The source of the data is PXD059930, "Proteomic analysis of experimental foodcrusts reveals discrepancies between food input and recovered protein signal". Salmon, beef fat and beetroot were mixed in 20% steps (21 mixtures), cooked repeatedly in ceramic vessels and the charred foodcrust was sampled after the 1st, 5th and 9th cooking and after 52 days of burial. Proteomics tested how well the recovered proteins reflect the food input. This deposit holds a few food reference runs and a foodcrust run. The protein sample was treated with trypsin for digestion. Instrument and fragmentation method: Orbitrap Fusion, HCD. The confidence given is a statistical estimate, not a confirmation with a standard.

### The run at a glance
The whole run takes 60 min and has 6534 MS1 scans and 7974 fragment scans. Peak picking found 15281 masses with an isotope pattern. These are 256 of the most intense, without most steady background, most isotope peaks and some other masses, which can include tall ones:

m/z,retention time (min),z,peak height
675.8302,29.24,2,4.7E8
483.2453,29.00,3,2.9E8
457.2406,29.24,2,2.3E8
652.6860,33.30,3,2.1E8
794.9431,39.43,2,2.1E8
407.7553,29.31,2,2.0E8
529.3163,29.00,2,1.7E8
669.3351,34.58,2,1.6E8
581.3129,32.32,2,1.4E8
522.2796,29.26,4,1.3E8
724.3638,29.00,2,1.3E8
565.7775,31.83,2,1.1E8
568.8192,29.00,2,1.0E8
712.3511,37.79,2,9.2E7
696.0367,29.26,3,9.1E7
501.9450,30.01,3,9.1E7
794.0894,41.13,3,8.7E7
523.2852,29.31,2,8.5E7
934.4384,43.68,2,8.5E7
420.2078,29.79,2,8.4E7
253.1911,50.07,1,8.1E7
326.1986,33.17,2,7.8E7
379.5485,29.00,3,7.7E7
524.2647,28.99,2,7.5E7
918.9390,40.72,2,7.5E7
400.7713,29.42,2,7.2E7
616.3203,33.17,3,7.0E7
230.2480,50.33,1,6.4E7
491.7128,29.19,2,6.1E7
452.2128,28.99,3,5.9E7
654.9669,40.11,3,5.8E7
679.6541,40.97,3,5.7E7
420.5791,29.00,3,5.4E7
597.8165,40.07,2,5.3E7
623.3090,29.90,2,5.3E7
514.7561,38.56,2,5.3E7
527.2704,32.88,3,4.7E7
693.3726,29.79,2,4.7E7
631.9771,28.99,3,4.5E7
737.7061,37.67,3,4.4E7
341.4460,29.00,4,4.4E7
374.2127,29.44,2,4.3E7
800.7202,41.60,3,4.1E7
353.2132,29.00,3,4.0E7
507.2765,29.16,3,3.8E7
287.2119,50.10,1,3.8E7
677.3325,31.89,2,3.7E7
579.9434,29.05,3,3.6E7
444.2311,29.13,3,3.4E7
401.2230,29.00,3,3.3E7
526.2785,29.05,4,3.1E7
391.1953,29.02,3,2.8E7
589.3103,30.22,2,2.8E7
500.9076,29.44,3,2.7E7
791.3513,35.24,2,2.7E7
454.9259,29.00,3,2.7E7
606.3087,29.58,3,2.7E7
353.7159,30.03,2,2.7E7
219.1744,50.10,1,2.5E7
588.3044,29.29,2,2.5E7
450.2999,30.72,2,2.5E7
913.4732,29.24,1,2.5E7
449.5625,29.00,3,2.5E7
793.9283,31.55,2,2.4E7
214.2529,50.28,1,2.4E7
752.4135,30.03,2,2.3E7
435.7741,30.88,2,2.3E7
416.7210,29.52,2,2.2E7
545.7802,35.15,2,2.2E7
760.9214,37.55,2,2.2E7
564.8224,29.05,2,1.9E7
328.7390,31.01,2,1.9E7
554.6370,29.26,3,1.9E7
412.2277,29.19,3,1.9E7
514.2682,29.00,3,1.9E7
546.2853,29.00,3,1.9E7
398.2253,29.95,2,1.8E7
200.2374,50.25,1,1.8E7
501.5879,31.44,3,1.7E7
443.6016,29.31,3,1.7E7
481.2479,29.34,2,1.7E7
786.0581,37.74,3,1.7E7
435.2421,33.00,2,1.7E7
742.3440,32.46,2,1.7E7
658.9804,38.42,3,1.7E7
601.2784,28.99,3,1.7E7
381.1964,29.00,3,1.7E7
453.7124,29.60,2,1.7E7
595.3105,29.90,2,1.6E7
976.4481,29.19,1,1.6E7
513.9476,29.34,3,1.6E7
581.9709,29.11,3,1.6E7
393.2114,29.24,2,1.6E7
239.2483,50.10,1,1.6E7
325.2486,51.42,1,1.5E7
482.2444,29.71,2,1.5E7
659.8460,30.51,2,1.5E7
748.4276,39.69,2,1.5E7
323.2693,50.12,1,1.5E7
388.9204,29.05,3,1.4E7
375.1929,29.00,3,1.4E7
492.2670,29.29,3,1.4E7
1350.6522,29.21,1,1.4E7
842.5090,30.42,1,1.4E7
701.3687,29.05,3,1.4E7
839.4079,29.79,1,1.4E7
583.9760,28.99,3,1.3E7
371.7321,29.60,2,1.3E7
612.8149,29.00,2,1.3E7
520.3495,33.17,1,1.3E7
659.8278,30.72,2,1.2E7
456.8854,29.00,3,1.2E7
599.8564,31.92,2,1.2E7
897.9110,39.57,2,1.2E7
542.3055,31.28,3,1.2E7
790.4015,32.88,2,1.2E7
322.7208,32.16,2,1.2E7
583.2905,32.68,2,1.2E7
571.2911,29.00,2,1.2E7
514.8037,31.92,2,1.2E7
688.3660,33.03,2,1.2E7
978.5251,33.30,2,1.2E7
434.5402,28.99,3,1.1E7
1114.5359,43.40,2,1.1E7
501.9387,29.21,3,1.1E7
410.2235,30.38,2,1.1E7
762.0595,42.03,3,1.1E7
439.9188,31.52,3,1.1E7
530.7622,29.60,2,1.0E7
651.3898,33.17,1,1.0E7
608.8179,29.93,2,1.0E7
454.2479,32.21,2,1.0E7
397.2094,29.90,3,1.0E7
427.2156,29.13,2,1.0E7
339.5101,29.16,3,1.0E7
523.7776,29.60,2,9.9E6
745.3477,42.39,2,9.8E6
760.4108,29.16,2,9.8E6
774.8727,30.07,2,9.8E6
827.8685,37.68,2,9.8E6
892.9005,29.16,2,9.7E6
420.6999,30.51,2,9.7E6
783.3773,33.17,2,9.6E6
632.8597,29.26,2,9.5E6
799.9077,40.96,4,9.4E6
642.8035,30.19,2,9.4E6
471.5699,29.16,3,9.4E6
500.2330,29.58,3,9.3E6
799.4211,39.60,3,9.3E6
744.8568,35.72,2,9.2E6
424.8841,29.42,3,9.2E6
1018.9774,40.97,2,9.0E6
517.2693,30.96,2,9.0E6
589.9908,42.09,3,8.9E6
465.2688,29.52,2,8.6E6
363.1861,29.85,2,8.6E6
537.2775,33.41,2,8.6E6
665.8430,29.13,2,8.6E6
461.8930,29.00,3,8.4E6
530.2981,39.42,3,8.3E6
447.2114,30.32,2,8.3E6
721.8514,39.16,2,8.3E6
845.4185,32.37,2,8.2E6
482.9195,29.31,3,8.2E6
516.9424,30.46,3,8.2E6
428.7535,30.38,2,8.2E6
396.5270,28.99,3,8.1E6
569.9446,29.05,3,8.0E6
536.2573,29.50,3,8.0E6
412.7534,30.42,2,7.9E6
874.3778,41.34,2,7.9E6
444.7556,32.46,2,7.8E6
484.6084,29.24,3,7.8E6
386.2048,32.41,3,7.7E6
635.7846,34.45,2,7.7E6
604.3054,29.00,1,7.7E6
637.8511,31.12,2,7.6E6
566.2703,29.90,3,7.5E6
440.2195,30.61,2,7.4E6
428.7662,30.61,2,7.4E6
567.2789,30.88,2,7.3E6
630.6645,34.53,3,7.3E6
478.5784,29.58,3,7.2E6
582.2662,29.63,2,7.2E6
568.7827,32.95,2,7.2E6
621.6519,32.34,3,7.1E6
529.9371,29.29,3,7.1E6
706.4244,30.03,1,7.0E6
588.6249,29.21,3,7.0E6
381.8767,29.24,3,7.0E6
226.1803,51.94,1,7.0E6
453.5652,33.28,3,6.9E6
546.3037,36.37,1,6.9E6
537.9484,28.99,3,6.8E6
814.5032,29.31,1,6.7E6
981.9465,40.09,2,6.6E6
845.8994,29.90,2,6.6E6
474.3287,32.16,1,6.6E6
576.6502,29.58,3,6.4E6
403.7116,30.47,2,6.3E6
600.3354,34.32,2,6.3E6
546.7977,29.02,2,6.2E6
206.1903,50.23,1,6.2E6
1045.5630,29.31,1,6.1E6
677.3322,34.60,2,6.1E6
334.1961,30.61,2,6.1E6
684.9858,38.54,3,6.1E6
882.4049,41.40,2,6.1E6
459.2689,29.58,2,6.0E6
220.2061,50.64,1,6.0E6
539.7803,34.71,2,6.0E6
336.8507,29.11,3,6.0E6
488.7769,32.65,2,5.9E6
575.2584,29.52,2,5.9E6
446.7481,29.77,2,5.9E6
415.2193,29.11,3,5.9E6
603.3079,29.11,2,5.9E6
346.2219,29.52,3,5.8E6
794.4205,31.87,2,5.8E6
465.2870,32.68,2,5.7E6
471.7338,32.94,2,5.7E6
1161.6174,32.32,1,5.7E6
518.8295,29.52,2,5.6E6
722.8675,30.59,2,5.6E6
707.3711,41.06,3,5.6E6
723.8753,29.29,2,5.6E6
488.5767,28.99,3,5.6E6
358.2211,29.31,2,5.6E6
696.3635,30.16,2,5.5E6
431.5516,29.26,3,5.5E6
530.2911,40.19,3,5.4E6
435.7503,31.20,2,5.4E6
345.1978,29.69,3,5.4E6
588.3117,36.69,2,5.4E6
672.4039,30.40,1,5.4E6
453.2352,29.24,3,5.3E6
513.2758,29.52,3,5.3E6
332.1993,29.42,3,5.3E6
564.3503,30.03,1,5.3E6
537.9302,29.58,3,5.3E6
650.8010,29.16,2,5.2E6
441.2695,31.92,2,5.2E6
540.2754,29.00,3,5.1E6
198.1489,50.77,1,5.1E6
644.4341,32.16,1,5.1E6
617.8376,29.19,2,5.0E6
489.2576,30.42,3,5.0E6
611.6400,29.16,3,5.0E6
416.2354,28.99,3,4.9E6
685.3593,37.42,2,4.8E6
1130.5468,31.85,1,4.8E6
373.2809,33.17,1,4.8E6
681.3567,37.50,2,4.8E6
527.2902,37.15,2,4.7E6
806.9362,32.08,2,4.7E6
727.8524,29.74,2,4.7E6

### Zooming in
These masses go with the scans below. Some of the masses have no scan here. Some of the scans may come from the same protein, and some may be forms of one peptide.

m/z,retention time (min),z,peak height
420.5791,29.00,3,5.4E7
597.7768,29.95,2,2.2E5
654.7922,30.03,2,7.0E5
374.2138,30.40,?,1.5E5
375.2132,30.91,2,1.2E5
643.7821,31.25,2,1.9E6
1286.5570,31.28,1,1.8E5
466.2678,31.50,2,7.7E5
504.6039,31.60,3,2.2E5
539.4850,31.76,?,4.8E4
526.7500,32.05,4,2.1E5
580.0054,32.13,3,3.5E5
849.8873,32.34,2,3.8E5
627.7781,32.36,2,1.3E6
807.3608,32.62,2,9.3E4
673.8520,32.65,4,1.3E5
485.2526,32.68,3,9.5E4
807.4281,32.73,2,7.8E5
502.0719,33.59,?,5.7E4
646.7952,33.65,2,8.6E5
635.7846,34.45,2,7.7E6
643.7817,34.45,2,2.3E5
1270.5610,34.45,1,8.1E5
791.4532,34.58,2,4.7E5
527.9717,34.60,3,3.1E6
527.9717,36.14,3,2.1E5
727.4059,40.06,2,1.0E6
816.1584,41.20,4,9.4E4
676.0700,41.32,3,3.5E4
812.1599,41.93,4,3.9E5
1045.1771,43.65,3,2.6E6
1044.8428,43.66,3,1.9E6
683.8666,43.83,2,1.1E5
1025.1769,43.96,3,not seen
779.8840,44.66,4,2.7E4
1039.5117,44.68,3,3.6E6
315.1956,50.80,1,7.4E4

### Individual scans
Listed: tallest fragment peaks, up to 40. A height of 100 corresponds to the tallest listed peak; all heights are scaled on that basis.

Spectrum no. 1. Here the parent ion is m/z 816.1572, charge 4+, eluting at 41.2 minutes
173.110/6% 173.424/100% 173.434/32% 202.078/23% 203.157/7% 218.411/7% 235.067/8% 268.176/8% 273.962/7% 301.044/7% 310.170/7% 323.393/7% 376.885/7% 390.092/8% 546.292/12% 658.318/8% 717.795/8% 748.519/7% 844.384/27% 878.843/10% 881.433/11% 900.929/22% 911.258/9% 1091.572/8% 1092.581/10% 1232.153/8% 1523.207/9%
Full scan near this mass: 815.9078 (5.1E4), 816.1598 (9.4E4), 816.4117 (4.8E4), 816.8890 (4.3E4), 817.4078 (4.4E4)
Proposed peptide: KEADPNKM(+15.99)QGSLEDQIIAANPLLESYGNAK isolated at M+1
Assignment confidence: 0.40
Lower-ranked matches: KEADP(+15.99)NKMQGSLEDQIIAANPLLESYGNAK isolated at M+1 (0.15)
Peak labels (top candidate): y10++ (546.292) | b12++ (658.318) | b15++ (844.384) | y8 (881.433) | b16++ (900.929) | y10 (1091.572) | y10 13C (1092.581)

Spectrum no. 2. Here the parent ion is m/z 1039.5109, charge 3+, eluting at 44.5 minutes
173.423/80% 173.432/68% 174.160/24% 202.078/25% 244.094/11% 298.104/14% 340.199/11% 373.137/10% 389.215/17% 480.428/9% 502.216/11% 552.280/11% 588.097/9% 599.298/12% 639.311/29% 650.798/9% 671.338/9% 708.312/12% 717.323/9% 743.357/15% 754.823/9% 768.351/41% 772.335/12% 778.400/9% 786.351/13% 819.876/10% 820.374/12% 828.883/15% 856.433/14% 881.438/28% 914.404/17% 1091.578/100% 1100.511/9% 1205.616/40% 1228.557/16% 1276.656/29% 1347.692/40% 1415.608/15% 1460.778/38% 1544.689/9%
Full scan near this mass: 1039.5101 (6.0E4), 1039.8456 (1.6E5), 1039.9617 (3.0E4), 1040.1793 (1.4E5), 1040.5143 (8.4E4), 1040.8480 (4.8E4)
Proposed peptide: EADPNKMQGSLEDQIIAANPLLESYGNAK
Assignment confidence: 0.99
Lower-ranked matches: n/a
Peak labels: internal DQ (244.094) | b3-H2O (298.104) | internal PNK (340.199) | internal EDQ (373.137) | y4 (389.215) | y5 (552.280) | internal PNKMQ (599.298) | y6 (639.311) | b12++ (650.798) | b13++ (708.312) | y7 (768.351) | b14++ (772.335) | b7 (786.351) | b15-H2O++ (819.876) | b15-NH3++ (820.374) | b15++ (828.883) | y8 (881.438) | b8 (914.404) | y10 (1091.578) | y11 (1205.616) | y12 (1276.656) | y13 (1347.692) | b13 (1415.608) | y14 (1460.778)

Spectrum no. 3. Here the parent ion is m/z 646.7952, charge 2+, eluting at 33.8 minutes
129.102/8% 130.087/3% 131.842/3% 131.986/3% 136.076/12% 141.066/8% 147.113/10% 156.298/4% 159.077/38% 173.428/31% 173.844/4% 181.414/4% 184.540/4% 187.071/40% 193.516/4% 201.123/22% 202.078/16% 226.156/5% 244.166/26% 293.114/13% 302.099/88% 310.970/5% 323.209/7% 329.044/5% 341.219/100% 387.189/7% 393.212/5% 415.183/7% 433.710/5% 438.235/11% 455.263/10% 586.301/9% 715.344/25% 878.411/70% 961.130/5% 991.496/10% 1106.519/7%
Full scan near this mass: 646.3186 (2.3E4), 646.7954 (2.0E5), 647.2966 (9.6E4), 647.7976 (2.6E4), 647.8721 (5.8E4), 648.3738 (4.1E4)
Proposed peptide: DADIYEMNPPK
Assignment confidence: 0.99
Lower-ranked matches: n/a
Peak labels: y1-H2O (129.102) | y1-NH3 (130.087) | imm(Y) (136.076) | y1 (147.113) | a2 (159.077) | b2 (187.071) | y2-H2O (226.156) | y2 (244.166) | internal YE (293.114) | b3 (302.099) | y3-H2O (323.209) | y3 (341.219) | a4 (387.189) | b4 (415.183) | y4-NH3 (438.235) | y4 (455.263) | y5 (586.301) | y6 (715.344) | y7 (878.411) | y8 (991.496) | y9 (1106.519)

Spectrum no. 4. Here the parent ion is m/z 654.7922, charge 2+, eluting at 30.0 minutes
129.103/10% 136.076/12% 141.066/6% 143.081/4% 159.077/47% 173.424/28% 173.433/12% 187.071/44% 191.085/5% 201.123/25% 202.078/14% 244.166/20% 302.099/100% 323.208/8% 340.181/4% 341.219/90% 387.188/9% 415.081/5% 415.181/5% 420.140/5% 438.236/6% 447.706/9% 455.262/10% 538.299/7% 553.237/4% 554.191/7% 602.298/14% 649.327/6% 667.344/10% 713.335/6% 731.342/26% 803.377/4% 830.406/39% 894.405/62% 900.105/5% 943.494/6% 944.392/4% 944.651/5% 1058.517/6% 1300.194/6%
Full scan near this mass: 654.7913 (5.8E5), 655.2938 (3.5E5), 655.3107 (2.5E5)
Relative to scan 3, the neutral mass is about 15.99 Da heavier. Recurring here: that scan's b2, b3, b4, y2, y3 and y4. Moved by the same mass: that scan's y5 to 602.298, y6 to 731.342, y7 to 894.405.
Proposed peptide: DADIYEM(+15.99)NPPK
Assignment confidence: 0.99
Lower-ranked matches: n/a
Peak labels: y1-H2O (129.103) | imm(Y) (136.076) | a2 (159.077) | b2 (187.071) | y2 (244.166) | b3 (302.099) | y3-H2O (323.208) | y3 (341.219) | a4 (387.188) | b4 (415.181) | y4-NH3 (438.236) | y7++ (447.706) | y4 (455.262) | y5-CH4SO (538.299) | internal IYEM(+15.99) (553.237) | internal YEM(+15.99)N (554.191) | y5 (602.298) | y6-CH4SO (667.344) | y6-H2O (713.335) | y6 (731.342) | y7-CH4SO (830.406) | y7 (894.405) | y8-CH4SO (943.494) | y9-CH4SO (1058.517)

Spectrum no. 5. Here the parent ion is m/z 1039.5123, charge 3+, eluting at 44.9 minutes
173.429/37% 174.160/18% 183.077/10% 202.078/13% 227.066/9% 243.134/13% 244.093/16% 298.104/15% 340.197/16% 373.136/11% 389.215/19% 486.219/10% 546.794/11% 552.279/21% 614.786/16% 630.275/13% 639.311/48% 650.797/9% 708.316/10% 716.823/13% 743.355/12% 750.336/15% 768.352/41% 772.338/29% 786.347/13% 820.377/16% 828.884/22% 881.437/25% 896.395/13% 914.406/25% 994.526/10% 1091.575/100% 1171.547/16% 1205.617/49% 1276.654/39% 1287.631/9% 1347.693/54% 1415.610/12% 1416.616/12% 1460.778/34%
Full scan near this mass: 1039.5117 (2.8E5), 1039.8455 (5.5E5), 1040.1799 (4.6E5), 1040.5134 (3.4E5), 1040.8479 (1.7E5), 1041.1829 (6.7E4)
The same precursor as scan 2 and at about the same time. Recurring here: that scan's y6, y7, y8, y10, y11, y12, y13 and y14.
Proposed peptide: EADPNKMQGSLEDQIIAANPLLESYGNAK
Assignment confidence: 0.99
Lower-ranked matches: n/a
Peak labels: b2-H2O (183.077) | internal LE (243.134) | internal DQ (244.093) | b3-H2O (298.104) | internal PNK (340.197) | internal EDQ (373.136) | y4 (389.215) | b9++ (486.219) | y5 (552.279) | y6 (639.311) | b12++ (650.797) | b13++ (708.316) | y7-H2O (750.336) | y7 (768.352) | b14++ (772.338) | b7 (786.347) | b15++ (828.884) | y8 (881.437) | b8-H2O (896.395) | b8 (914.406) | y9 (994.526) | y10 (1091.575) | b11 (1171.547) | y11 (1205.617) | y12 (1276.654) | y13 (1347.693) | b13 (1415.610) | b13 13C (1416.616) | y14 (1460.778)

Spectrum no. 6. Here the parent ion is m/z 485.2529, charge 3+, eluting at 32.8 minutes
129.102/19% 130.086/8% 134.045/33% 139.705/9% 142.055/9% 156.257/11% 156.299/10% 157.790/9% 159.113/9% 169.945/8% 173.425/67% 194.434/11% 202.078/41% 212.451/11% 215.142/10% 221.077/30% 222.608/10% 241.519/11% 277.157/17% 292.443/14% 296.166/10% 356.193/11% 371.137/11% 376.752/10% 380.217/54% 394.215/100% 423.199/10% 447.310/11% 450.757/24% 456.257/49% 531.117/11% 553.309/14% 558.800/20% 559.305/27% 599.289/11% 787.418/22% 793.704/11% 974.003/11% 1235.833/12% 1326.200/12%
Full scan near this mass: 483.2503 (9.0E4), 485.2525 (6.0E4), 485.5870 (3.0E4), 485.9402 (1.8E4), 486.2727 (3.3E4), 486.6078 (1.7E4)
Proposed peptide: RVEAPPHIFSVSD
Assignment confidence: 0.99
Lower-ranked matches: n/a
Peak labels: y1 (134.045) | y2 (221.077) | b5++ (277.157) | b7++ (394.215) | b8++ (450.757) | b4 (456.257) | b5 (553.309) | b10-H2O++ (558.800) | b10-H2O++ 13C (559.305) | b7 (787.418)

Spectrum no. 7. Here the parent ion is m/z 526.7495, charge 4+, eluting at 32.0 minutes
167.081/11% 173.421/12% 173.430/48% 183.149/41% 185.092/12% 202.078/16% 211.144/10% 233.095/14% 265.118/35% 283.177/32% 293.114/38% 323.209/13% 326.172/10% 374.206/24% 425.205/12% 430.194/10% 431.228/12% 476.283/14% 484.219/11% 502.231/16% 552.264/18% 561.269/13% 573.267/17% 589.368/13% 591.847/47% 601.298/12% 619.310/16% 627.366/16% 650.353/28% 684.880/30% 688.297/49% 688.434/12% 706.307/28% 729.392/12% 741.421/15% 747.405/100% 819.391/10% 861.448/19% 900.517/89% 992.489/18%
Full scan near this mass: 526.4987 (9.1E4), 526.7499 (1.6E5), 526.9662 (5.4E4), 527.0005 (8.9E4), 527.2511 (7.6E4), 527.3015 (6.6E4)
Proposed peptide: EFKDADIYEMNPPKYDK isolated at M+1
Assignment confidence: 0.99
Lower-ranked matches: n/a
Peak labels: internal PPK (323.209) | y6++ (374.206) | y3 (425.205) | internal KDAD (430.194) | y7++ (431.228) | b4-H2O (502.231) | y9-H2O++ (552.264) | y9++ (561.269) | b5-H2O (573.267) | internal PPKYD (601.298) | y5 (650.353) | b6-H2O (688.297) | b6 (706.307) | y6-H2O (729.392) | y6 (747.405) | b7 (819.391) | y7 (861.448) | y8 (992.489)

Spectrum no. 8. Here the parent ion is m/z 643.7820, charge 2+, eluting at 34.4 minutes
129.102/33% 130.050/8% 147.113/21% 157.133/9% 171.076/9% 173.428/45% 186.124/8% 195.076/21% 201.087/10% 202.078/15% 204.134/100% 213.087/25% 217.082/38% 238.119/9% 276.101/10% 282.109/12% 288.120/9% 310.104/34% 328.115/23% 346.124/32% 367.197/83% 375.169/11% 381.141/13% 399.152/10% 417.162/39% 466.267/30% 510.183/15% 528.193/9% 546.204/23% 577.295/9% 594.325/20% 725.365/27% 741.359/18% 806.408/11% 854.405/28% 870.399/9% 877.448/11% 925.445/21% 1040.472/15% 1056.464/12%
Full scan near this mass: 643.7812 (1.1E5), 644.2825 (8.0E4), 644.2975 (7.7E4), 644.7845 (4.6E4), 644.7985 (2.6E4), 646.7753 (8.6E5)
Proposed peptide: (+42.01)-STDAEM(+15.99)QVYGK
Assignment confidence: 0.99
Lower-ranked matches: n/a
Peak labels: y1-H2O (129.102) | b1 (130.050) | y1 (147.113) | y2-H2O (186.124) | internal AE (201.087) | y2 (204.134) | b2-H2O (213.087) | internal TD (217.082) | internal M(+15.99)Q (276.101) | internal TDA (288.120) | b3-H2O (328.115) | b3 (346.124) | y3 (367.197) | internal M(+15.99)QV (375.169) | b4-H2O (399.152) | b4 (417.162) | y4 (466.267) | b5-H2O (528.193) | b5 (546.204) | y5-NH3 (577.295) | y5 (594.325) | y6 (741.359) | y7-CH4SO (806.408) | y7 (870.399) | y9 (1056.464)

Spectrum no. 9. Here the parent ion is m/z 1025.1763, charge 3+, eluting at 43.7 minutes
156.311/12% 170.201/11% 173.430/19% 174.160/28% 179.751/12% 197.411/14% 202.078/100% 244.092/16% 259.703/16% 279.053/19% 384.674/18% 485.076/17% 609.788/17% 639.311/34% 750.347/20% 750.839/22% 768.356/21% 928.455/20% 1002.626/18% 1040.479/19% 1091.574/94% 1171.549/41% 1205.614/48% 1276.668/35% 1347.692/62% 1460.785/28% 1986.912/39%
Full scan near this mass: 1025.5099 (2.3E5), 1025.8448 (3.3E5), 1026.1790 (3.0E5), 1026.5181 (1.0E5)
Proposed peptide: EAEPGKMQGSLEDQIIAANPLLESYGNAK
Assignment confidence: 0.90
Lower-ranked matches: n/a
Peak labels: internal DQ (244.092) | y7++ (384.674) | y6 (639.311) | y7-H2O (750.347) | b14++ (750.839) | y7 (768.356) | y10 (1091.574) | y11 (1205.614) | y12 (1276.668) | y13 (1347.692) | y14 (1460.785)

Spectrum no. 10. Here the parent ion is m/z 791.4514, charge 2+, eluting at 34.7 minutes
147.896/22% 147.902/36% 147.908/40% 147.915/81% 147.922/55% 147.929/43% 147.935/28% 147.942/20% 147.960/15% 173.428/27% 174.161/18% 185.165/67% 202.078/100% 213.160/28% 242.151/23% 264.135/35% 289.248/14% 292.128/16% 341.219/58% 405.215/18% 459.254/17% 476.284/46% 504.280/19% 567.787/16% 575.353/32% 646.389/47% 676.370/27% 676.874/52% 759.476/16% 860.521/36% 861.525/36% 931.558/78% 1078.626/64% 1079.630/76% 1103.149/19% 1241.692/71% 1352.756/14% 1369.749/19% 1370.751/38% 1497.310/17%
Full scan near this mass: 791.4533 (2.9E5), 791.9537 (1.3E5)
Proposed peptide: VIQYFATIAVSGGKK
Assignment confidence: 0.99
Lower-ranked matches: n/a
Peak labels: a2 (185.165) | b2 (213.160) | internal IQ (242.151) | internal QY-CO (264.135) | internal QY (292.128) | b3 (341.219) | internal IQY (405.215) | y5-NH3 (459.254) | y5 (476.284) | b4 (504.280) | y6 (575.353) | y7 (646.389) | y13-H2O++ (676.370) | y8 (759.476) | y9 (860.521) | y9 13C (861.525) | y10 (931.558) | y11 (1078.626) | y11 13C (1079.630) | y12 (1241.692) | y13 (1369.749)

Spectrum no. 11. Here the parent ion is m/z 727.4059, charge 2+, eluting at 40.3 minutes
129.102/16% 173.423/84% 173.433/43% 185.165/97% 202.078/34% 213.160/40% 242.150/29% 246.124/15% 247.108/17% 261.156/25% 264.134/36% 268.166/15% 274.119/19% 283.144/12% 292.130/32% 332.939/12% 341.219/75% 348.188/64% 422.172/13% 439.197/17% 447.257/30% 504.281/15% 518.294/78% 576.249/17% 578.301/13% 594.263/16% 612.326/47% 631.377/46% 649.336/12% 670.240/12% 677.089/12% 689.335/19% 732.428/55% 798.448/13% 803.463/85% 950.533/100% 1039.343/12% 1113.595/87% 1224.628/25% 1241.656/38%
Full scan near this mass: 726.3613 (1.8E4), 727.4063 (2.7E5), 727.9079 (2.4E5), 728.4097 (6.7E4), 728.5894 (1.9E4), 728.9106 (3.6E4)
Compared with scan 10, the neutral mass is about 128.09 Da lighter. Recurring here: scan 10's b2, b3 and b4. Moved by the same mass: scan 10's y5 to 348.188 (y4 here), y6 to 447.257 (y5 here), y7 to 518.294 (y6 here), y8 to 631.377 (y7 here), y9 to 732.428 (y8 here).
Proposed peptide: VIQYFATIAVSGGK
Assignment confidence: 0.99
Lower-ranked matches: n/a
Peak labels: y1-H2O (129.102) | a2 (185.165) | b2 (213.160) | internal IQ (242.150) | y3 (261.156) | internal QY-CO (264.134) | internal QY (292.130) | b3 (341.219) | y4 (348.188) | internal QYF (439.197) | y5 (447.257) | b4 (504.281) | y6 (518.294) | y12-H2O++ (612.326) | y7 (631.377) | y8 (732.428) | y9 (803.463) | y10 (950.533) | y11 (1113.595) | y12-NH3 (1224.628) | y12 (1241.656)

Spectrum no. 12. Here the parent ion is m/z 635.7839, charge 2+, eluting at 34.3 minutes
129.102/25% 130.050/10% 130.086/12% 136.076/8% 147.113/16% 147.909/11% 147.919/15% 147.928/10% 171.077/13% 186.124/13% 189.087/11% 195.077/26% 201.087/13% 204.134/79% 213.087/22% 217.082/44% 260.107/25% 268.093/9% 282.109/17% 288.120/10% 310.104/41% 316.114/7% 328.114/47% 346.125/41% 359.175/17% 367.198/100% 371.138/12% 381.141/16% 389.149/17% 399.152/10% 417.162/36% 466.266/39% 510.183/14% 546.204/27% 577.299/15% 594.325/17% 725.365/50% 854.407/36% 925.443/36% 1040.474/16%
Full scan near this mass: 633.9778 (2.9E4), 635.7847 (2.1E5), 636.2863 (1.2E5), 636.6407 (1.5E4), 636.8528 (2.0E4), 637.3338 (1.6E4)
Relative to scan 8, the neutral mass is about 16.00 Da lighter. Recurring here: that scan's b3, b4, b5, y1, y2, y3, y4 and y5. Shifted by that mass: scan 8's y6 to 725.365, y7 to 854.407, y9 to 1040.474.
Proposed peptide: (+42.01)-STDAEMQVYGK
Assignment confidence: 0.99
Lower-ranked matches: n/a
Peak labels: y1-H2O (129.102) | b1 (130.050) | y1-NH3 (130.086) | imm(Y) (136.076) | y1 (147.113) | y2-H2O (186.124) | internal TD-CO (189.087) | internal AE (201.087) | y2 (204.134) | b2-H2O (213.087) | internal TD (217.082) | internal MQ (260.107) | internal TDA (288.120) | internal DAE (316.114) | b3-H2O (328.114) | b3 (346.125) | internal MQV (359.175) | y3 (367.198) | internal EMQ-H2O (371.138) | internal EMQ (389.149) | b4-H2O (399.152) | b4 (417.162) | y4 (466.266) | b5 (546.204) | y5-NH3 (577.299) | y5 (594.325) | y6 (725.365) | y7 (854.407) | y8 (925.443) | y9 (1040.474)

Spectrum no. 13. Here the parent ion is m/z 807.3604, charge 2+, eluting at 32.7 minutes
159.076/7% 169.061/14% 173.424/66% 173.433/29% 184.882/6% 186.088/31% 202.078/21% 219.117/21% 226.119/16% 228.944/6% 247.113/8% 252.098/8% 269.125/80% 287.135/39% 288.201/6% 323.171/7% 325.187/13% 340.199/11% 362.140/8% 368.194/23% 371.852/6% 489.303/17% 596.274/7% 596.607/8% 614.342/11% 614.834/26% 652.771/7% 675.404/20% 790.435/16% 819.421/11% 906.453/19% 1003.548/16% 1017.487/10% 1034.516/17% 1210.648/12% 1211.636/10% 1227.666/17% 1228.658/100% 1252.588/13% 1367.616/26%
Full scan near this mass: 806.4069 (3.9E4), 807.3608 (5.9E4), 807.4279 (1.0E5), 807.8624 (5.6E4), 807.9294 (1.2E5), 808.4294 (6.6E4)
Proposed peptide: M(+15.99)VDSMQSTLDSEVR
Assignment confidence: 0.90
Lower-ranked matches: n/a
Peak labels: a2 (219.117) | b2 (247.113) | b3 (362.140) | y7 (819.421) | y8 (906.453) | y9-NH3 (1017.487) | y9 (1034.516) | y11 (1252.588) | y12 (1367.616)
Likely interfering peptide: GQTVPQVNNSVSALAK (2+), giving b2 (186.088) | b3 (287.135) | y5 (489.303) | y7 (675.404) | y12 (1227.666)

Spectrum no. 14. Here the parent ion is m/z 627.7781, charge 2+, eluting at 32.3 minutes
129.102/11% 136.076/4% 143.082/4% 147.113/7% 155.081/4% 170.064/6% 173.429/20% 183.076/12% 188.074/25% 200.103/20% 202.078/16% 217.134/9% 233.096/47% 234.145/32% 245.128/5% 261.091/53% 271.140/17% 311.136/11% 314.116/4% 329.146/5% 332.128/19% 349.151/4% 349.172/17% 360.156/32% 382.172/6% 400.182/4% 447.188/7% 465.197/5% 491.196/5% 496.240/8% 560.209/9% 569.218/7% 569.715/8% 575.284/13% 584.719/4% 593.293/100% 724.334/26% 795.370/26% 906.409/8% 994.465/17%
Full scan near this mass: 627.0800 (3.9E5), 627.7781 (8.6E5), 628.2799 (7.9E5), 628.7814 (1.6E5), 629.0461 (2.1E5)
Proposed peptide: MEAQAMPFDSK
Assignment confidence: 0.99
Lower-ranked matches: n/a
Peak labels: y1-H2O (129.102) | y1 (147.113) | internal AQ (200.103) | internal PF-CO (217.134) | a2 (233.096) | y2 (234.145) | internal PF (245.128) | b2 (261.091) | internal AQA (271.140) | internal EAQ-H2O (311.136) | b3-H2O (314.116) | internal EAQ (329.146) | b3 (332.128) | y3 (349.172) | internal PFD (360.156) | internal EAQA (400.182) | internal PFDS (447.188) | internal MPFD (491.196) | y4 (496.240) | y5-H2O (575.284) | y5 (593.293) | y6 (724.334) | y7 (795.370) | y8-NH3 (906.409) | y9 (994.465)

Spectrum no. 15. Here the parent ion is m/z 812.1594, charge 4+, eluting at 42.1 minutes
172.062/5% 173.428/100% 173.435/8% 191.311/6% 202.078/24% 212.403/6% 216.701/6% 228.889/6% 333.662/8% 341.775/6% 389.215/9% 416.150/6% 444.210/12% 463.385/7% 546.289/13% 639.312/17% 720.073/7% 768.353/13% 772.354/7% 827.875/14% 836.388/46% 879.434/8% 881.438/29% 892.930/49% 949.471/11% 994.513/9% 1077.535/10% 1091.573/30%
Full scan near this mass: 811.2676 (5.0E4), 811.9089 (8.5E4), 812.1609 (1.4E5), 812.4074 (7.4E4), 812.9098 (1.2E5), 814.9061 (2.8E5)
Proposed peptide: KEADPNKMQGSLEDQIIAANPLLESYGNAK isolated at M+1
Assignment confidence: 0.90
Lower-ranked matches: n/a
Peak labels: y4 (389.215) | b4 (444.210) | y10++ (546.289) | y6 (639.312) | y7 (768.353) | b14++ (772.354) | b15-NH3++ (827.875) | b15++ (836.388) | y8 (881.438) | b16++ (892.930) | b17++ (949.471) | b20++ (1077.535) | y10 (1091.573)

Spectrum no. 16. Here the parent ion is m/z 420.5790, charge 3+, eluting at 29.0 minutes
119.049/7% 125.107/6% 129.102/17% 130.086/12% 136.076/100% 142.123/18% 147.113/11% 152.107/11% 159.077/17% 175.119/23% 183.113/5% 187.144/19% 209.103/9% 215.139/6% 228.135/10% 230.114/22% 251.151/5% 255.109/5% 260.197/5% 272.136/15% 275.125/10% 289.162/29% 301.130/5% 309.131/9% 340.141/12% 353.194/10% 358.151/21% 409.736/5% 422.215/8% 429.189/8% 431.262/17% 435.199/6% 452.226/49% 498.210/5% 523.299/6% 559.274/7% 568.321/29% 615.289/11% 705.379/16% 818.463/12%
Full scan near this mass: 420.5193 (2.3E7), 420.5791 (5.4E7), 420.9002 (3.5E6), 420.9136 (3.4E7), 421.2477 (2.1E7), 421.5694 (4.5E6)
Proposed peptide: LTGAVLHHGNLK
Assignment confidence: 0.99
Lower-ranked matches: n/a
Peak labels: y1-H2O (129.102) | y1-NH3 (130.086) | y1 (147.113) | a2 (187.144) | b2 (215.139) | internal GAV (228.135) | internal TGA (230.114) | y2 (260.197) | internal HGN (309.131) | y6++ (353.194) | y7++ (409.736) | internal HGNL (422.215) | y4 (431.262) | y10++ (523.299) | y5 (568.321) | y6 (705.379) | y7 (818.463)

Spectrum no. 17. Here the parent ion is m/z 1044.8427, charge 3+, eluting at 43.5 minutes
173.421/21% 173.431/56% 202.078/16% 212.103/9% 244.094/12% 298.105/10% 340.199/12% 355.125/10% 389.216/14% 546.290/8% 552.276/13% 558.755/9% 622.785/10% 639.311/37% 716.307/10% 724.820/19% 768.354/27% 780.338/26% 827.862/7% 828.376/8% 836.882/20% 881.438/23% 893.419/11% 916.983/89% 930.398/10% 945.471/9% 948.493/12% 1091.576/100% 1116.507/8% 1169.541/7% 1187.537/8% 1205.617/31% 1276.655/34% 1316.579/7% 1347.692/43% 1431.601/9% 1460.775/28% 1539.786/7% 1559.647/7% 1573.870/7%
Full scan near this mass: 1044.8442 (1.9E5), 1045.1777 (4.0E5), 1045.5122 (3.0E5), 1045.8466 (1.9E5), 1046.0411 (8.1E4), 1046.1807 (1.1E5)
Compared with scan 5, this peptide measures about 15.99 Da heavier. Shared peaks include scan 5's y6, y7, y8, y10, y11, y12, y13 and y14. Moved by the same mass, divided by the ion's charge: scan 5's b8 to 930.398, b11 to 1187.537, b13 to 1431.601, b13++ to 716.307, b14++ to 780.338.
Proposed peptide: EADPNKM(+15.99)QGSLEDQIIAANPLLESYGNAK
Assignment confidence: 0.99
Lower-ranked matches: n/a
Peak labels: internal PN (212.103) | internal DQ (244.094) | b3-H2O (298.105) | internal PNK (340.199) | y4 (389.216) | y10++ (546.290) | y5 (552.276) | y6 (639.311) | b13++ (716.307) | y7 (768.354) | b14++ (780.338) | b15++ (836.882) | y8 (881.438) | b16++ (893.419) | b8 (930.398) | y10 (1091.576) | b11 (1187.537) | y11 (1205.617) | y12 (1276.655) | b12 (1316.579) | y13 (1347.692) | b13 (1431.601) | y14 (1460.775) | y15 (1573.870)

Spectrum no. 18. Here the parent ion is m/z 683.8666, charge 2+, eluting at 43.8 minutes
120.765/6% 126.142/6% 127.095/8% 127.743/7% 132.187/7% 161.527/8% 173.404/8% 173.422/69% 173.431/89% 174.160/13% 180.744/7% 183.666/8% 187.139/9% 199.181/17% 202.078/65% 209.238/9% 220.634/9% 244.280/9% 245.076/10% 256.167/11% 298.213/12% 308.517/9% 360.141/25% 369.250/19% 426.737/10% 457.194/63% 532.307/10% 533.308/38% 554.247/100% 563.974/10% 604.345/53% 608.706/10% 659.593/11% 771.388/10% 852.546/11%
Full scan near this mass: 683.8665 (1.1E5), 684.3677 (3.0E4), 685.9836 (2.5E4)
Proposed peptide: ILAALYPAPPPED
Assignment confidence: 0.90
Lower-ranked matches: n/a
Peak labels: a2 (199.181) | y2-H2O (245.076) | internal LAA (256.167) | b3 (298.213) | y3 (360.141) | b4 (369.250) | y4 (457.194) | y5 (554.247)

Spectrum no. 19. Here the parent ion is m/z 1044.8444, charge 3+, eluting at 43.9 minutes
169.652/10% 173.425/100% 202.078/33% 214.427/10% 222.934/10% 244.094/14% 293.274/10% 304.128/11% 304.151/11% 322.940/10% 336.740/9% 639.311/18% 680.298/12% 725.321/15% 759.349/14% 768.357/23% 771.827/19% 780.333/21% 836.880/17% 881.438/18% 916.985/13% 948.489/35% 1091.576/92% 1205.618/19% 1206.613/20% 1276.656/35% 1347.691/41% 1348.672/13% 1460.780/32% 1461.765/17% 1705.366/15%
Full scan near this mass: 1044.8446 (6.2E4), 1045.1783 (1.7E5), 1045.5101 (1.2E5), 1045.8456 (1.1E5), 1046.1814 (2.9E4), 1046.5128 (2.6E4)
The same precursor as scan 17 and at about the same time. Shared peaks include scan 17's y6, y7, y8, y10, y11, y12, y13 and y14.
Proposed peptide: EADPNKM(+15.99)QGSLEDQIIAANPLLESYGNAK
Assignment confidence: 0.90
Lower-ranked matches: n/a
Peak labels: internal DQ (244.094) | y6 (639.311) | y7 (768.357) | b14-NH3++ (771.827) | b14++ (780.333) | b15++ (836.880) | y8 (881.438) | y10 (1091.576) | y11 (1205.618) | y11 13C (1206.613) | y12 (1276.656) | y13 (1347.691) | y14 (1460.780)

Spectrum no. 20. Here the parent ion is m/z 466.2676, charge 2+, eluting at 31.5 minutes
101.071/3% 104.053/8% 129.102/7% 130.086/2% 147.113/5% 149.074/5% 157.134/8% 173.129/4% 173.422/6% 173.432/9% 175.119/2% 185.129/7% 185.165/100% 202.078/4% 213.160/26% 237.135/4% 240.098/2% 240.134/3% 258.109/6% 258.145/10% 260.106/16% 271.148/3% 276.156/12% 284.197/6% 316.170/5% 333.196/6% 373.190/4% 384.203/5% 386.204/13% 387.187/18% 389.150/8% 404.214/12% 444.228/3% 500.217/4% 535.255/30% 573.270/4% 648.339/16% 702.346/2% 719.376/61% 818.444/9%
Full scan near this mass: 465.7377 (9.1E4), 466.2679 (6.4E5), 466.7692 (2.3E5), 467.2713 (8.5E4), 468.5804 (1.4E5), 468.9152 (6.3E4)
Proposed peptide: LVALMQEK
Assignment confidence: 0.99
Lower-ranked matches: n/a
Peak labels: imm(Q) (101.071) | imm(M) (104.053) | y1-H2O (129.102) | y1-NH3 (130.086) | y1 (147.113) | internal AL-CO (157.134) | internal AL (185.129) | a2 (185.165) | b2 (213.160) | internal QE-H2O (240.098) | internal QE (258.109) | y2-H2O (258.145) | internal MQ (260.106) | y2 (276.156) | b3 (284.197) | internal ALM (316.170) | internal LMQ (373.190) | y3-H2O (386.204) | y3-NH3 (387.187) | internal MQE (389.150) | y3 (404.214) | internal ALMQ (444.228) | y4 (535.255) | y5 (648.339) | y6-NH3 (702.346) | y6 (719.376) | y7 (818.444)

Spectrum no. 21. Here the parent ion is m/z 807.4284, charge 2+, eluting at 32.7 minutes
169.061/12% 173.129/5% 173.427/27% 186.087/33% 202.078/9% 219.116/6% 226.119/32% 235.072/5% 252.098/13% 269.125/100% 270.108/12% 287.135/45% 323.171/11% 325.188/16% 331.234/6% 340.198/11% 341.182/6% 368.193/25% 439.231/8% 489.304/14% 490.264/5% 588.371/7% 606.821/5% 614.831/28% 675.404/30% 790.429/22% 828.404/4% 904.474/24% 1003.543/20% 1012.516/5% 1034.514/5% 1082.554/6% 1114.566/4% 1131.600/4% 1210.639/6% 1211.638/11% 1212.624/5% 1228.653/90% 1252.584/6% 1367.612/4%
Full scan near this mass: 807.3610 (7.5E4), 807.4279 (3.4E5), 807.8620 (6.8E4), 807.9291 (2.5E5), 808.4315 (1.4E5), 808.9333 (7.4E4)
Proposed peptide: GQTVPQVNN(+0.98)SVSALAK
Assignment confidence: 0.98
Lower-ranked matches: n/a
Peak labels: b2-NH3 (169.061) | b2 (186.087) | internal PQ (226.119) | b3-H2O (269.125) | b3-NH3 (270.108) | b3 (287.135) | internal VPQ (325.188) | y3 (331.234) | b4-H2O (368.193) | internal PQVN (439.231) | y5 (489.304) | y6 (588.371) | y12++ (614.831) | y7 (675.404) | y8 (790.429) | y9 (904.474) | y10 (1003.543) | y11-NH3 (1114.566) | y11 (1131.600) | y12-H2O (1210.639) | y12-NH3 (1211.638) | y12 (1228.653)

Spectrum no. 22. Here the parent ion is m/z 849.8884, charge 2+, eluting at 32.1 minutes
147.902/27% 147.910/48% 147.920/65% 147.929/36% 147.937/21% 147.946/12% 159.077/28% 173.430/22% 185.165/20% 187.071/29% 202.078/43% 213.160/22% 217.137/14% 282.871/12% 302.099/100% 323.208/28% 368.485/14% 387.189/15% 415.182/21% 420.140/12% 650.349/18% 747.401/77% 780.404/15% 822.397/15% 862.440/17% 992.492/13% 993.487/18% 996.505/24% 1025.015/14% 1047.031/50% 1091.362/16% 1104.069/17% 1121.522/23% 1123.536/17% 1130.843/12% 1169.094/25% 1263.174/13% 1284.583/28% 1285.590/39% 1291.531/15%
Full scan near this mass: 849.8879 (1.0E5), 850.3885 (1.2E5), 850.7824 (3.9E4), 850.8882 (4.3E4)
Compared with scan 3, this peptide measures about 406.19 Da heavier. The peaks in common include that scan's b2, b3 and b4. Moved by the same mass: that scan's y2 to 650.349 (y5 here), y3 to 747.401 (y6 here), y5 to 992.492 (y8 here), y6 to 1121.522 (y9 here), y7 to 1284.583 (y10 here).
Proposed peptide: DADIYEMNPPKYDK
Assignment confidence: 0.99
Lower-ranked matches: n/a
Peak labels: a2 (159.077) | b2 (187.071) | b3 (302.099) | internal PPK (323.208) | a4 (387.189) | b4 (415.182) | y5 (650.349) | y6 (747.401) | y8 (992.492) | y9 (1121.522) | y10 (1284.583) | y10 13C (1285.590)

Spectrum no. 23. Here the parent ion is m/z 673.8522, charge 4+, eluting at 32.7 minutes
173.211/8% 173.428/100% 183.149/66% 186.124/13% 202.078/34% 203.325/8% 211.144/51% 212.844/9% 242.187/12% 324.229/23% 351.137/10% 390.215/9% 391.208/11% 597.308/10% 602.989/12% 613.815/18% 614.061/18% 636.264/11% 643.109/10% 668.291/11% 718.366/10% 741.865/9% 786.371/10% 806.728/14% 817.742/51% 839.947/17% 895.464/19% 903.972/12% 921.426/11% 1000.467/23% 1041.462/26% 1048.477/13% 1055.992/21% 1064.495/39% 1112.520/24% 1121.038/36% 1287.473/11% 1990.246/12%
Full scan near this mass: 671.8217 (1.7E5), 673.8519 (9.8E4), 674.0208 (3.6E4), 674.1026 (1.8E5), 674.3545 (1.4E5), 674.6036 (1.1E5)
Proposed peptide: IKPLLQSAETEKELANMKENYDK
Assignment confidence: 0.90
Lower-ranked matches: n/a
Peak labels: b2 (242.187) | internal PLL (324.229) | y5 (668.291) | y12++ (741.865) | y21+++ (817.742) | y15++ (921.426) | y17++ (1000.467) | y8 (1041.462) | y18-NH3++ (1055.992) | y18++ (1064.495) | y9 (1112.520) | y19++ (1121.038)

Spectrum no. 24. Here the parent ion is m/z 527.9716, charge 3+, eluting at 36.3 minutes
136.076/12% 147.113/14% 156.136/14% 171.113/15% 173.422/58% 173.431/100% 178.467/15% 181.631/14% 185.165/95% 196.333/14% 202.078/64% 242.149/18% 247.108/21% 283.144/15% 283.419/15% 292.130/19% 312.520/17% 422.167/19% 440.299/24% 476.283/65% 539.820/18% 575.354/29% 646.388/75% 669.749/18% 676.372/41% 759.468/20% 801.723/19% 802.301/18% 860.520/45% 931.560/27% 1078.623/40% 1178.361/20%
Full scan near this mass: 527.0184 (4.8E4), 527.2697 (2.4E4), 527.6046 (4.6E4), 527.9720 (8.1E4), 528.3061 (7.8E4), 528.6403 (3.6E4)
The same neutral mass as scan 10, in a different charge state, but 2 min later. Shared peaks include scan 10's y5, y6, y7, y8, y9, y10 and y11.
Proposed peptide: VIQYFATIAVSGGKK
Assignment confidence: 0.99
Lower-ranked matches: n/a
Peak labels: imm(Y) (136.076) | y1 (147.113) | internal AV (171.113) | a2 (185.165) | internal IQ (242.149) | internal QY (292.130) | y5 (476.283) | y11++ (539.820) | y6 (575.354) | y7 (646.388) | y13-H2O++ (676.372) | y8 (759.468) | y9 (860.520) | y10 (931.560) | y11 (1078.623)

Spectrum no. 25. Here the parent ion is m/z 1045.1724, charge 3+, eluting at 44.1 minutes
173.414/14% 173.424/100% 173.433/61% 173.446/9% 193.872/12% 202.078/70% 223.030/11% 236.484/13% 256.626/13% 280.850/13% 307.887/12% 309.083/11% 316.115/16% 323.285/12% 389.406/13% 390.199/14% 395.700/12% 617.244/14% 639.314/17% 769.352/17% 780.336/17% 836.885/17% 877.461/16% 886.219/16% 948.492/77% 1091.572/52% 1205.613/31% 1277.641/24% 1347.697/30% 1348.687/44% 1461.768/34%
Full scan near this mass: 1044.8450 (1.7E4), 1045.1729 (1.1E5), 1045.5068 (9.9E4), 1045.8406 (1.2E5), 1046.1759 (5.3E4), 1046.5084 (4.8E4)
Compared with scan 19, the neutral mass is about 0.98 Da heavier. Recurring here: scan 19's b14++, b15++, y6 and y10. Moved by the same mass: scan 19's y12 to 1277.641, y13 to 1348.687, y14 to 1461.768.
Proposed peptide: EADPNKM(+15.99)QGSLEDQIIAAN(+0.98)PLLESYGNAK
Assignment confidence: 0.50
Lower-ranked matches: EADP(+15.99)NKMQGSLEDQIIAAN(+0.98)PLLESYGNAK (0.20)
Peak labels (top candidate): b3 (316.115) | y6 (639.314) | b14++ (780.336) | b15++ (836.885) | y10 (1091.572) | y12 (1277.641) | y13 (1348.687) | y14 (1461.768)

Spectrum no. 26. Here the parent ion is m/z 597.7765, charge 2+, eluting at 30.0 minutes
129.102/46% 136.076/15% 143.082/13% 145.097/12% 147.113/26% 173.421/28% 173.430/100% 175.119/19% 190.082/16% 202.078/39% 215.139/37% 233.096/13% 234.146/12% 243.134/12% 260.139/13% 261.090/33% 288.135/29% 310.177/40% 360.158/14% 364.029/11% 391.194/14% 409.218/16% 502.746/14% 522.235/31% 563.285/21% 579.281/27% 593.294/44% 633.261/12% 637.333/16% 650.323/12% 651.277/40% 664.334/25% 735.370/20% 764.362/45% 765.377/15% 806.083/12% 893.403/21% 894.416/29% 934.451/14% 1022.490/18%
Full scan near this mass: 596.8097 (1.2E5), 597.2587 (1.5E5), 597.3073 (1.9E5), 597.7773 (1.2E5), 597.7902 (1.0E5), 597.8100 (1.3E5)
Proposed peptide: MEAQAAPFDSK
Assignment confidence: 0.99
Lower-ranked matches: n/a
Peak labels: y1-H2O (129.102) | y1 (147.113) | a2 (233.096) | y2 (234.146) | b2 (261.090) | y5 (593.294) | y6 (664.334) | y7 (735.370)

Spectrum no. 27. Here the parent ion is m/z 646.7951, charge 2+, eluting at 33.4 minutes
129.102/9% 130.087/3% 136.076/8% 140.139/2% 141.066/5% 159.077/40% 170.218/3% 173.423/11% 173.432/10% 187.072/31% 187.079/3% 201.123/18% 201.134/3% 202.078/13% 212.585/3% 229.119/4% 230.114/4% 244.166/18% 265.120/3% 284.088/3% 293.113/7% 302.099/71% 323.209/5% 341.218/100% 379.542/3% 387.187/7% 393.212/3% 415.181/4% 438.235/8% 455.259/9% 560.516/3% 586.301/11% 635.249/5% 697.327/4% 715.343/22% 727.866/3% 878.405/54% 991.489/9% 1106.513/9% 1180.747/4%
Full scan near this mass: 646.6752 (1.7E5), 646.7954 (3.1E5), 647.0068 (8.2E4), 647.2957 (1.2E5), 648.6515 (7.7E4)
The same precursor as scan 3 and at about the same time. Recurring here: scan 3's y2, y3, y4, y5, y6, y7, y8 and y9.
Proposed peptide: DADIYEMNPPK
Assignment confidence: 0.99
Lower-ranked matches: n/a
Peak labels: y1-H2O (129.102) | y1-NH3 (130.087) | imm(Y) (136.076) | a2 (159.077) | b2 (187.072) | internal DI-CO (201.123) | internal DI (229.119) | y2 (244.166) | internal YE-CO (265.120) | b3-H2O (284.088) | internal YE (293.113) | b3 (302.099) | y3-H2O (323.209) | y3 (341.218) | a4 (387.187) | b4 (415.181) | y4-NH3 (438.235) | y4 (455.259) | y5 (586.301) | y6-H2O (697.327) | y6 (715.343) | y7 (878.405) | y8 (991.489) | y9 (1106.513)

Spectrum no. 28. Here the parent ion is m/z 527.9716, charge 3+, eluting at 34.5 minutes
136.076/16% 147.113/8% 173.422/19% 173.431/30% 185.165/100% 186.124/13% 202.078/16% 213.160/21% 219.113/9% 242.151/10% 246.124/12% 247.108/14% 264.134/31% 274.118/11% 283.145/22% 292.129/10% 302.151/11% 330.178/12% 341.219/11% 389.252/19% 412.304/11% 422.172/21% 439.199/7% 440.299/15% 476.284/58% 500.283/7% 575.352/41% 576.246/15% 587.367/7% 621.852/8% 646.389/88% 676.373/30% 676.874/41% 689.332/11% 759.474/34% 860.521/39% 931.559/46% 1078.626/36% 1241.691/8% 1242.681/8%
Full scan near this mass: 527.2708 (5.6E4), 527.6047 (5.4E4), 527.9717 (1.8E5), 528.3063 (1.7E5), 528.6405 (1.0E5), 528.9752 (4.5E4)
The same precursor as scan 24, but 2 min earlier. Shared peaks include scan 24's y1, y5, y6, y7, y8, y9, y10 and y11.
Proposed peptide: VIQYFATIAVSGGKK
Assignment confidence: 0.99
Lower-ranked matches: n/a
Peak labels: imm(Y) (136.076) | y1 (147.113) | a2 (185.165) | internal GK (186.124) | b2 (213.160) | internal FA (219.113) | internal IQ (242.151) | internal QY-CO (264.134) | internal QY (292.129) | internal SGGK (330.178) | b3 (341.219) | y4 (389.252) | internal QYF (439.199) | y5 (476.284) | y6 (575.352) | y7 (646.389) | y13-H2O++ (676.373) | y13-H2O++ 13C (676.874) | y8 (759.474) | y9 (860.521) | y10 (931.559) | y11 (1078.626) | y12 (1241.691)

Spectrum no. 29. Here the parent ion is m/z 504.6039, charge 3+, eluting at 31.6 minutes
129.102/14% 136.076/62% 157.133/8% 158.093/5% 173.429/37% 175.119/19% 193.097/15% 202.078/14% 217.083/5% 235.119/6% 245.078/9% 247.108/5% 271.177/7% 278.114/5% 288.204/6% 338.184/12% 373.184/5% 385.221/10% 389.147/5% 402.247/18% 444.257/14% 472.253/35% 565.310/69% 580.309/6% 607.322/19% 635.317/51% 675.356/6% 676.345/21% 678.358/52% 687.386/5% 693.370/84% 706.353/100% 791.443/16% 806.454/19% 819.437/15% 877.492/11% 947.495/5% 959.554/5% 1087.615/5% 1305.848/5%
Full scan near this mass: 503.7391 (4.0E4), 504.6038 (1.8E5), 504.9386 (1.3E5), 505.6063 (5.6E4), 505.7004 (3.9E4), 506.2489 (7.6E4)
Proposed peptide: RESVYAIQYNIR
Assignment confidence: 0.99
Lower-ranked matches: n/a
Peak labels: imm(Y) (136.076) | y1-NH3 (158.093) | y1 (175.119) | internal ES (217.083) | y2-NH3 (271.177) | internal YN (278.114) | y2 (288.204) | b3 (373.184) | y3-NH3 (385.221) | y3 (402.247) | a4 (444.257) | b4 (472.253) | y4 (565.310) | a5 (607.322) | b5 (635.317) | y5-NH3 (676.345) | y11++ (678.358) | y5 (693.370) | b6 (706.353) | a7 (791.443) | y6 (806.454) | b7 (819.437) | y7 (877.492) | b8 (947.495)

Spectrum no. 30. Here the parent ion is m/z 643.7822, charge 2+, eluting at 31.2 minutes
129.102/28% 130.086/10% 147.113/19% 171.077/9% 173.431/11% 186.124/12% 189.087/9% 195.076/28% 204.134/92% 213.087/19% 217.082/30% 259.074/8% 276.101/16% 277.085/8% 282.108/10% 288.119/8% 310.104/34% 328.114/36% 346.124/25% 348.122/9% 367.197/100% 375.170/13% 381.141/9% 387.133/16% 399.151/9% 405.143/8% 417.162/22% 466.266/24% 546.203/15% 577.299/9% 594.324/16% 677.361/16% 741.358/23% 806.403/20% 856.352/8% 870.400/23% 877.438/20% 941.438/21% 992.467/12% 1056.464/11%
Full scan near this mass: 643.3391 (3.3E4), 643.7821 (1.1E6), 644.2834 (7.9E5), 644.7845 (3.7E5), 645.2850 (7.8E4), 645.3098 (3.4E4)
The same precursor as scan 8, but 3 min earlier. Recurring here: scan 8's y1, y2, y3, y4, y5, y6, y7 and y9.
Proposed peptide: (+42.01)-STDAEM(+15.99)QVYGK
Assignment confidence: 0.99
Lower-ranked matches: n/a
Peak labels: y1-H2O (129.102) | y1-NH3 (130.086) | y1 (147.113) | y2-H2O (186.124) | internal TD-CO (189.087) | y2 (204.134) | b2-H2O (213.087) | internal TD (217.082) | internal EM(+15.99)-H2O (259.074) | internal M(+15.99)Q (276.101) | internal EM(+15.99) (277.085) | internal TDA (288.119) | b3-H2O (328.114) | b3 (346.124) | internal AEM(+15.99) (348.122) | y3 (367.197) | internal M(+15.99)QV (375.170) | internal EM(+15.99)Q-H2O (387.133) | b4-H2O (399.151) | internal EM(+15.99)Q (405.143) | b4 (417.162) | y4 (466.266) | b5 (546.203) | y5-NH3 (577.299) | y5 (594.324) | y6-CH4SO (677.361) | y6 (741.358) | y7-CH4SO (806.403) | y7 (870.400) | y8-CH4SO (877.438) | y8 (941.438) | y9-CH4SO (992.467) | y9 (1056.464)

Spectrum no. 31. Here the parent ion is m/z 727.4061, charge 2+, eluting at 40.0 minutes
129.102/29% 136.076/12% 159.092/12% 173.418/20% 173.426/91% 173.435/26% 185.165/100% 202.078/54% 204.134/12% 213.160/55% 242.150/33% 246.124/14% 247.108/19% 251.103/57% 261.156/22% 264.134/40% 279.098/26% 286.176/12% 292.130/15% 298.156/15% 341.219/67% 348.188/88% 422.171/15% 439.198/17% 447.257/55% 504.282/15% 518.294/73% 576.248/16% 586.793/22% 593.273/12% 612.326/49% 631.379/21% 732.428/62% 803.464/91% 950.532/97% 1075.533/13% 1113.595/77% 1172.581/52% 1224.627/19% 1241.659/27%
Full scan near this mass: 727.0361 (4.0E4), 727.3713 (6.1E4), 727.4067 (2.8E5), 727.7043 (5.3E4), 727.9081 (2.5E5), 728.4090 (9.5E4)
Same precursor as scan 11 and at about the same time. Recurring here: that scan's y5, y6, y7, y8, y9, y10, y11 and y12.
Proposed peptide: VIQYFATIAVSGGK
Assignment confidence: 0.99
Lower-ranked matches: n/a
Peak labels: y1-H2O (129.102) | imm(Y) (136.076) | a2 (185.165) | y2 (204.134) | b2 (213.160) | internal IQ (242.150) | y3 (261.156) | internal QY-CO (264.134) | internal ATI (286.176) | internal QY (292.130) | b3 (341.219) | y4 (348.188) | internal QYF (439.198) | y5 (447.257) | b4 (504.282) | y6 (518.294) | y12-H2O++ (612.326) | y7 (631.379) | y8 (732.428) | y9 (803.464) | y10 (950.532) | y11 (1113.595) | y12-NH3 (1224.627) | y12 (1241.659)

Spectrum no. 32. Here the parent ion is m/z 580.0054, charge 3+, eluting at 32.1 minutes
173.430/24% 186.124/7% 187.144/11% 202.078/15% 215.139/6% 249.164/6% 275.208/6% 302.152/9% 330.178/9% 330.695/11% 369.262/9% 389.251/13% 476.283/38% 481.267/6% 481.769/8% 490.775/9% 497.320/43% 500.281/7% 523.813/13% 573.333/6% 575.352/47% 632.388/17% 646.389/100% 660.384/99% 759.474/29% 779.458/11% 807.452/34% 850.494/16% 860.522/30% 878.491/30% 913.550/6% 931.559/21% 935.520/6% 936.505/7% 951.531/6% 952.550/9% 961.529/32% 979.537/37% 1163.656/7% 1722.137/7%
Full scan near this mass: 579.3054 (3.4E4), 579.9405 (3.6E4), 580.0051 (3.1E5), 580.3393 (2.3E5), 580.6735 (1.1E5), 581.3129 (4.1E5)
Compared with scan 24, this peptide measures about 156.10 Da heavier. The peaks in common include that scan's y5, y6, y7, y8, y9 and y10.
Proposed peptide: RVIQYFATIAVSGGKK
Assignment confidence: 0.99
Lower-ranked matches: n/a
Peak labels: internal GK (186.124) | internal TI-CO (187.144) | internal TI (215.139) | b4++ (249.164) | y2 (275.208) | internal SGGK (330.178) | b5++ (330.695) | b3 (369.262) | y4 (389.251) | y5 (476.283) | b8-H2O++ (481.267) | b4 (497.320) | b10-H2O++ (573.333) | y6 (575.352) | a5 (632.388) | y7 (646.389) | b5 (660.384) | y8 (759.474) | a6 (779.458) | b6 (807.452) | a7 (850.494) | y9 (860.522) | b7 (878.491) | y10-H2O (913.550) | y10 (931.559) | b8-H2O (961.529) | b8 (979.537) | b10 (1163.656)

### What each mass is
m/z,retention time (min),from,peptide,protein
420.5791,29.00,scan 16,LTGAVLHHGNLK,"a variant or close relative of Myosin heavy chain, fast skeletal muscle (A0ABM3CJA1)"
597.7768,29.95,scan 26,MEAQAAPFDSK,"a variant or close relative of Myosin heavy chain, fast skeletal muscle (A0ABM3CJA1)"
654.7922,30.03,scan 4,DADIYEM(+15.99)NPPK,"Myosin heavy chain, fast skeletal muscle (A0ABM3CJA1)"
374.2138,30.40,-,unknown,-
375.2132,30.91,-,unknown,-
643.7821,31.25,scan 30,(+42.01)-STDAEM(+15.99)QVYGK,"Myosin heavy chain, fast skeletal muscle (A0ABM3CJA1)"
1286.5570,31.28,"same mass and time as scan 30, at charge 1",(+42.01)-STDAEM(+15.99)QVYGK,"Myosin heavy chain, fast skeletal muscle (A0ABM3CJA1)"
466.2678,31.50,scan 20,LVALMQEK,"a variant or close relative of Myosin heavy chain, fast skeletal muscle (A0ABM3CJA1)"
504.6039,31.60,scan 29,RESVYAIQYNIR,"a variant or close relative of Myosin heavy chain, fast skeletal muscle (A0ABM3CJA1)"
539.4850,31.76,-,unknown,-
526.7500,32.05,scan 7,EFKDADIYEMNPPKYDK isolated at M+1,"Myosin heavy chain, fast skeletal muscle (A0ABM3CJA1)"
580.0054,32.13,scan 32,RVIQYFATIAVSGGKK,"Myosin heavy chain, fast skeletal muscle (A0ABM3CJA1)"
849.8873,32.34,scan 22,DADIYEMNPPKYDK,"Myosin heavy chain, fast skeletal muscle (A0ABM3CJA1)"
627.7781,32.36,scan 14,MEAQAMPFDSK,"Myosin heavy chain, fast skeletal muscle (A0ABM3CJA1)"
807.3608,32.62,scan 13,M(+15.99)VDSMQSTLDSEVR,"a variant or close relative of Myosin heavy chain, fast skeletal muscle (A0ABM3CJA1)"
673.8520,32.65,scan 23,IKPLLQSAETEKELANMKENYDK,"a variant or close relative of Myosin heavy chain, fast skeletal muscle (A0ABM3CJA1)"
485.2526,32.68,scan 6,RVEAPPHIFSVSD,"Myosin heavy chain, fast skeletal muscle (A0ABM3CJA1)"
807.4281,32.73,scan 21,GQTVPQVNN(+0.98)SVSALAK,"a variant or close relative of Myosin heavy chain, fast skeletal muscle (A0ABM3CJA1)"
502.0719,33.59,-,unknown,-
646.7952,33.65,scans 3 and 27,DADIYEMNPPK,"Myosin heavy chain, fast skeletal muscle (A0ABM3CJA1)"
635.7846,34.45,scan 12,(+42.01)-STDAEMQVYGK,"Myosin heavy chain, fast skeletal muscle (A0ABM3CJA1)"
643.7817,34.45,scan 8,(+42.01)-STDAEM(+15.99)QVYGK,"Myosin heavy chain, fast skeletal muscle (A0ABM3CJA1)"
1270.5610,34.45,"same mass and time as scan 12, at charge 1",(+42.01)-STDAEMQVYGK,"Myosin heavy chain, fast skeletal muscle (A0ABM3CJA1)"
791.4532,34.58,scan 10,VIQYFATIAVSGGKK,"Myosin heavy chain, fast skeletal muscle (A0ABM3CJA1)"
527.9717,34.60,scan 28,VIQYFATIAVSGGKK,"Myosin heavy chain, fast skeletal muscle (A0ABM3CJA1)"
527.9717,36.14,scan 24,VIQYFATIAVSGGKK,"Myosin heavy chain, fast skeletal muscle (A0ABM3CJA1)"
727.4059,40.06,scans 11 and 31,VIQYFATIAVSGGK,"Myosin heavy chain, fast skeletal muscle (A0ABM3CJA1)"
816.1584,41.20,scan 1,KEADPNKM(+15.99)QGSLEDQIIAANPLLESYGNAK isolated at M+1 (only a guess),"Myosin heavy chain, fast skeletal muscle (A0ABM3CJA1), if the peptide is right"
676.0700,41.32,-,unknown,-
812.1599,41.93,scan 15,KEADPNKMQGSLEDQIIAANPLLESYGNAK isolated at M+1,"Myosin heavy chain, fast skeletal muscle (A0ABM3CJA1)"
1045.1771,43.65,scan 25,EADPNKM(+15.99)QGSLEDQIIAAN(+0.98)PLLESYGNAK (uncertain),"Myosin heavy chain, fast skeletal muscle (A0ABM3CJA1), if the peptide is right"
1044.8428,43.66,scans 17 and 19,EADPNKM(+15.99)QGSLEDQIIAANPLLESYGNAK,"Myosin heavy chain, fast skeletal muscle (A0ABM3CJA1)"
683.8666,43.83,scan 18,ILAALYPAPPPED,"a variant or close relative of Myosin heavy chain, fast skeletal muscle (A0ABM3CJA1)"
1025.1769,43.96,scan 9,EAEPGKMQGSLEDQIIAANPLLESYGNAK,"a variant or close relative of Myosin heavy chain, fast skeletal muscle (A0ABM3CJA1)"
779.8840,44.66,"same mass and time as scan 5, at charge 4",EADPNKMQGSLEDQIIAANPLLESYGNAK,"Myosin heavy chain, fast skeletal muscle (A0ABM3CJA1)"
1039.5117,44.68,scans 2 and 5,EADPNKMQGSLEDQIIAANPLLESYGNAK,"Myosin heavy chain, fast skeletal muscle (A0ABM3CJA1)"
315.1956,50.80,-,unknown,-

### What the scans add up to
- Scans 2, 3, 4, 5, 6, 7, 8, 9, 10, 11, 12, 13, 14, 15, 16, 17, 18, 19, 20, 21, 22, 23, 24, 26, 27, 28, 29, 30, 31 and 32: 20 peptides of Myosin heavy chain, fast skeletal muscle (LOC106591213, A0ABM3CJA1, Salmo salar) or of its close relatives. Scans 1 and 25 may belong here too.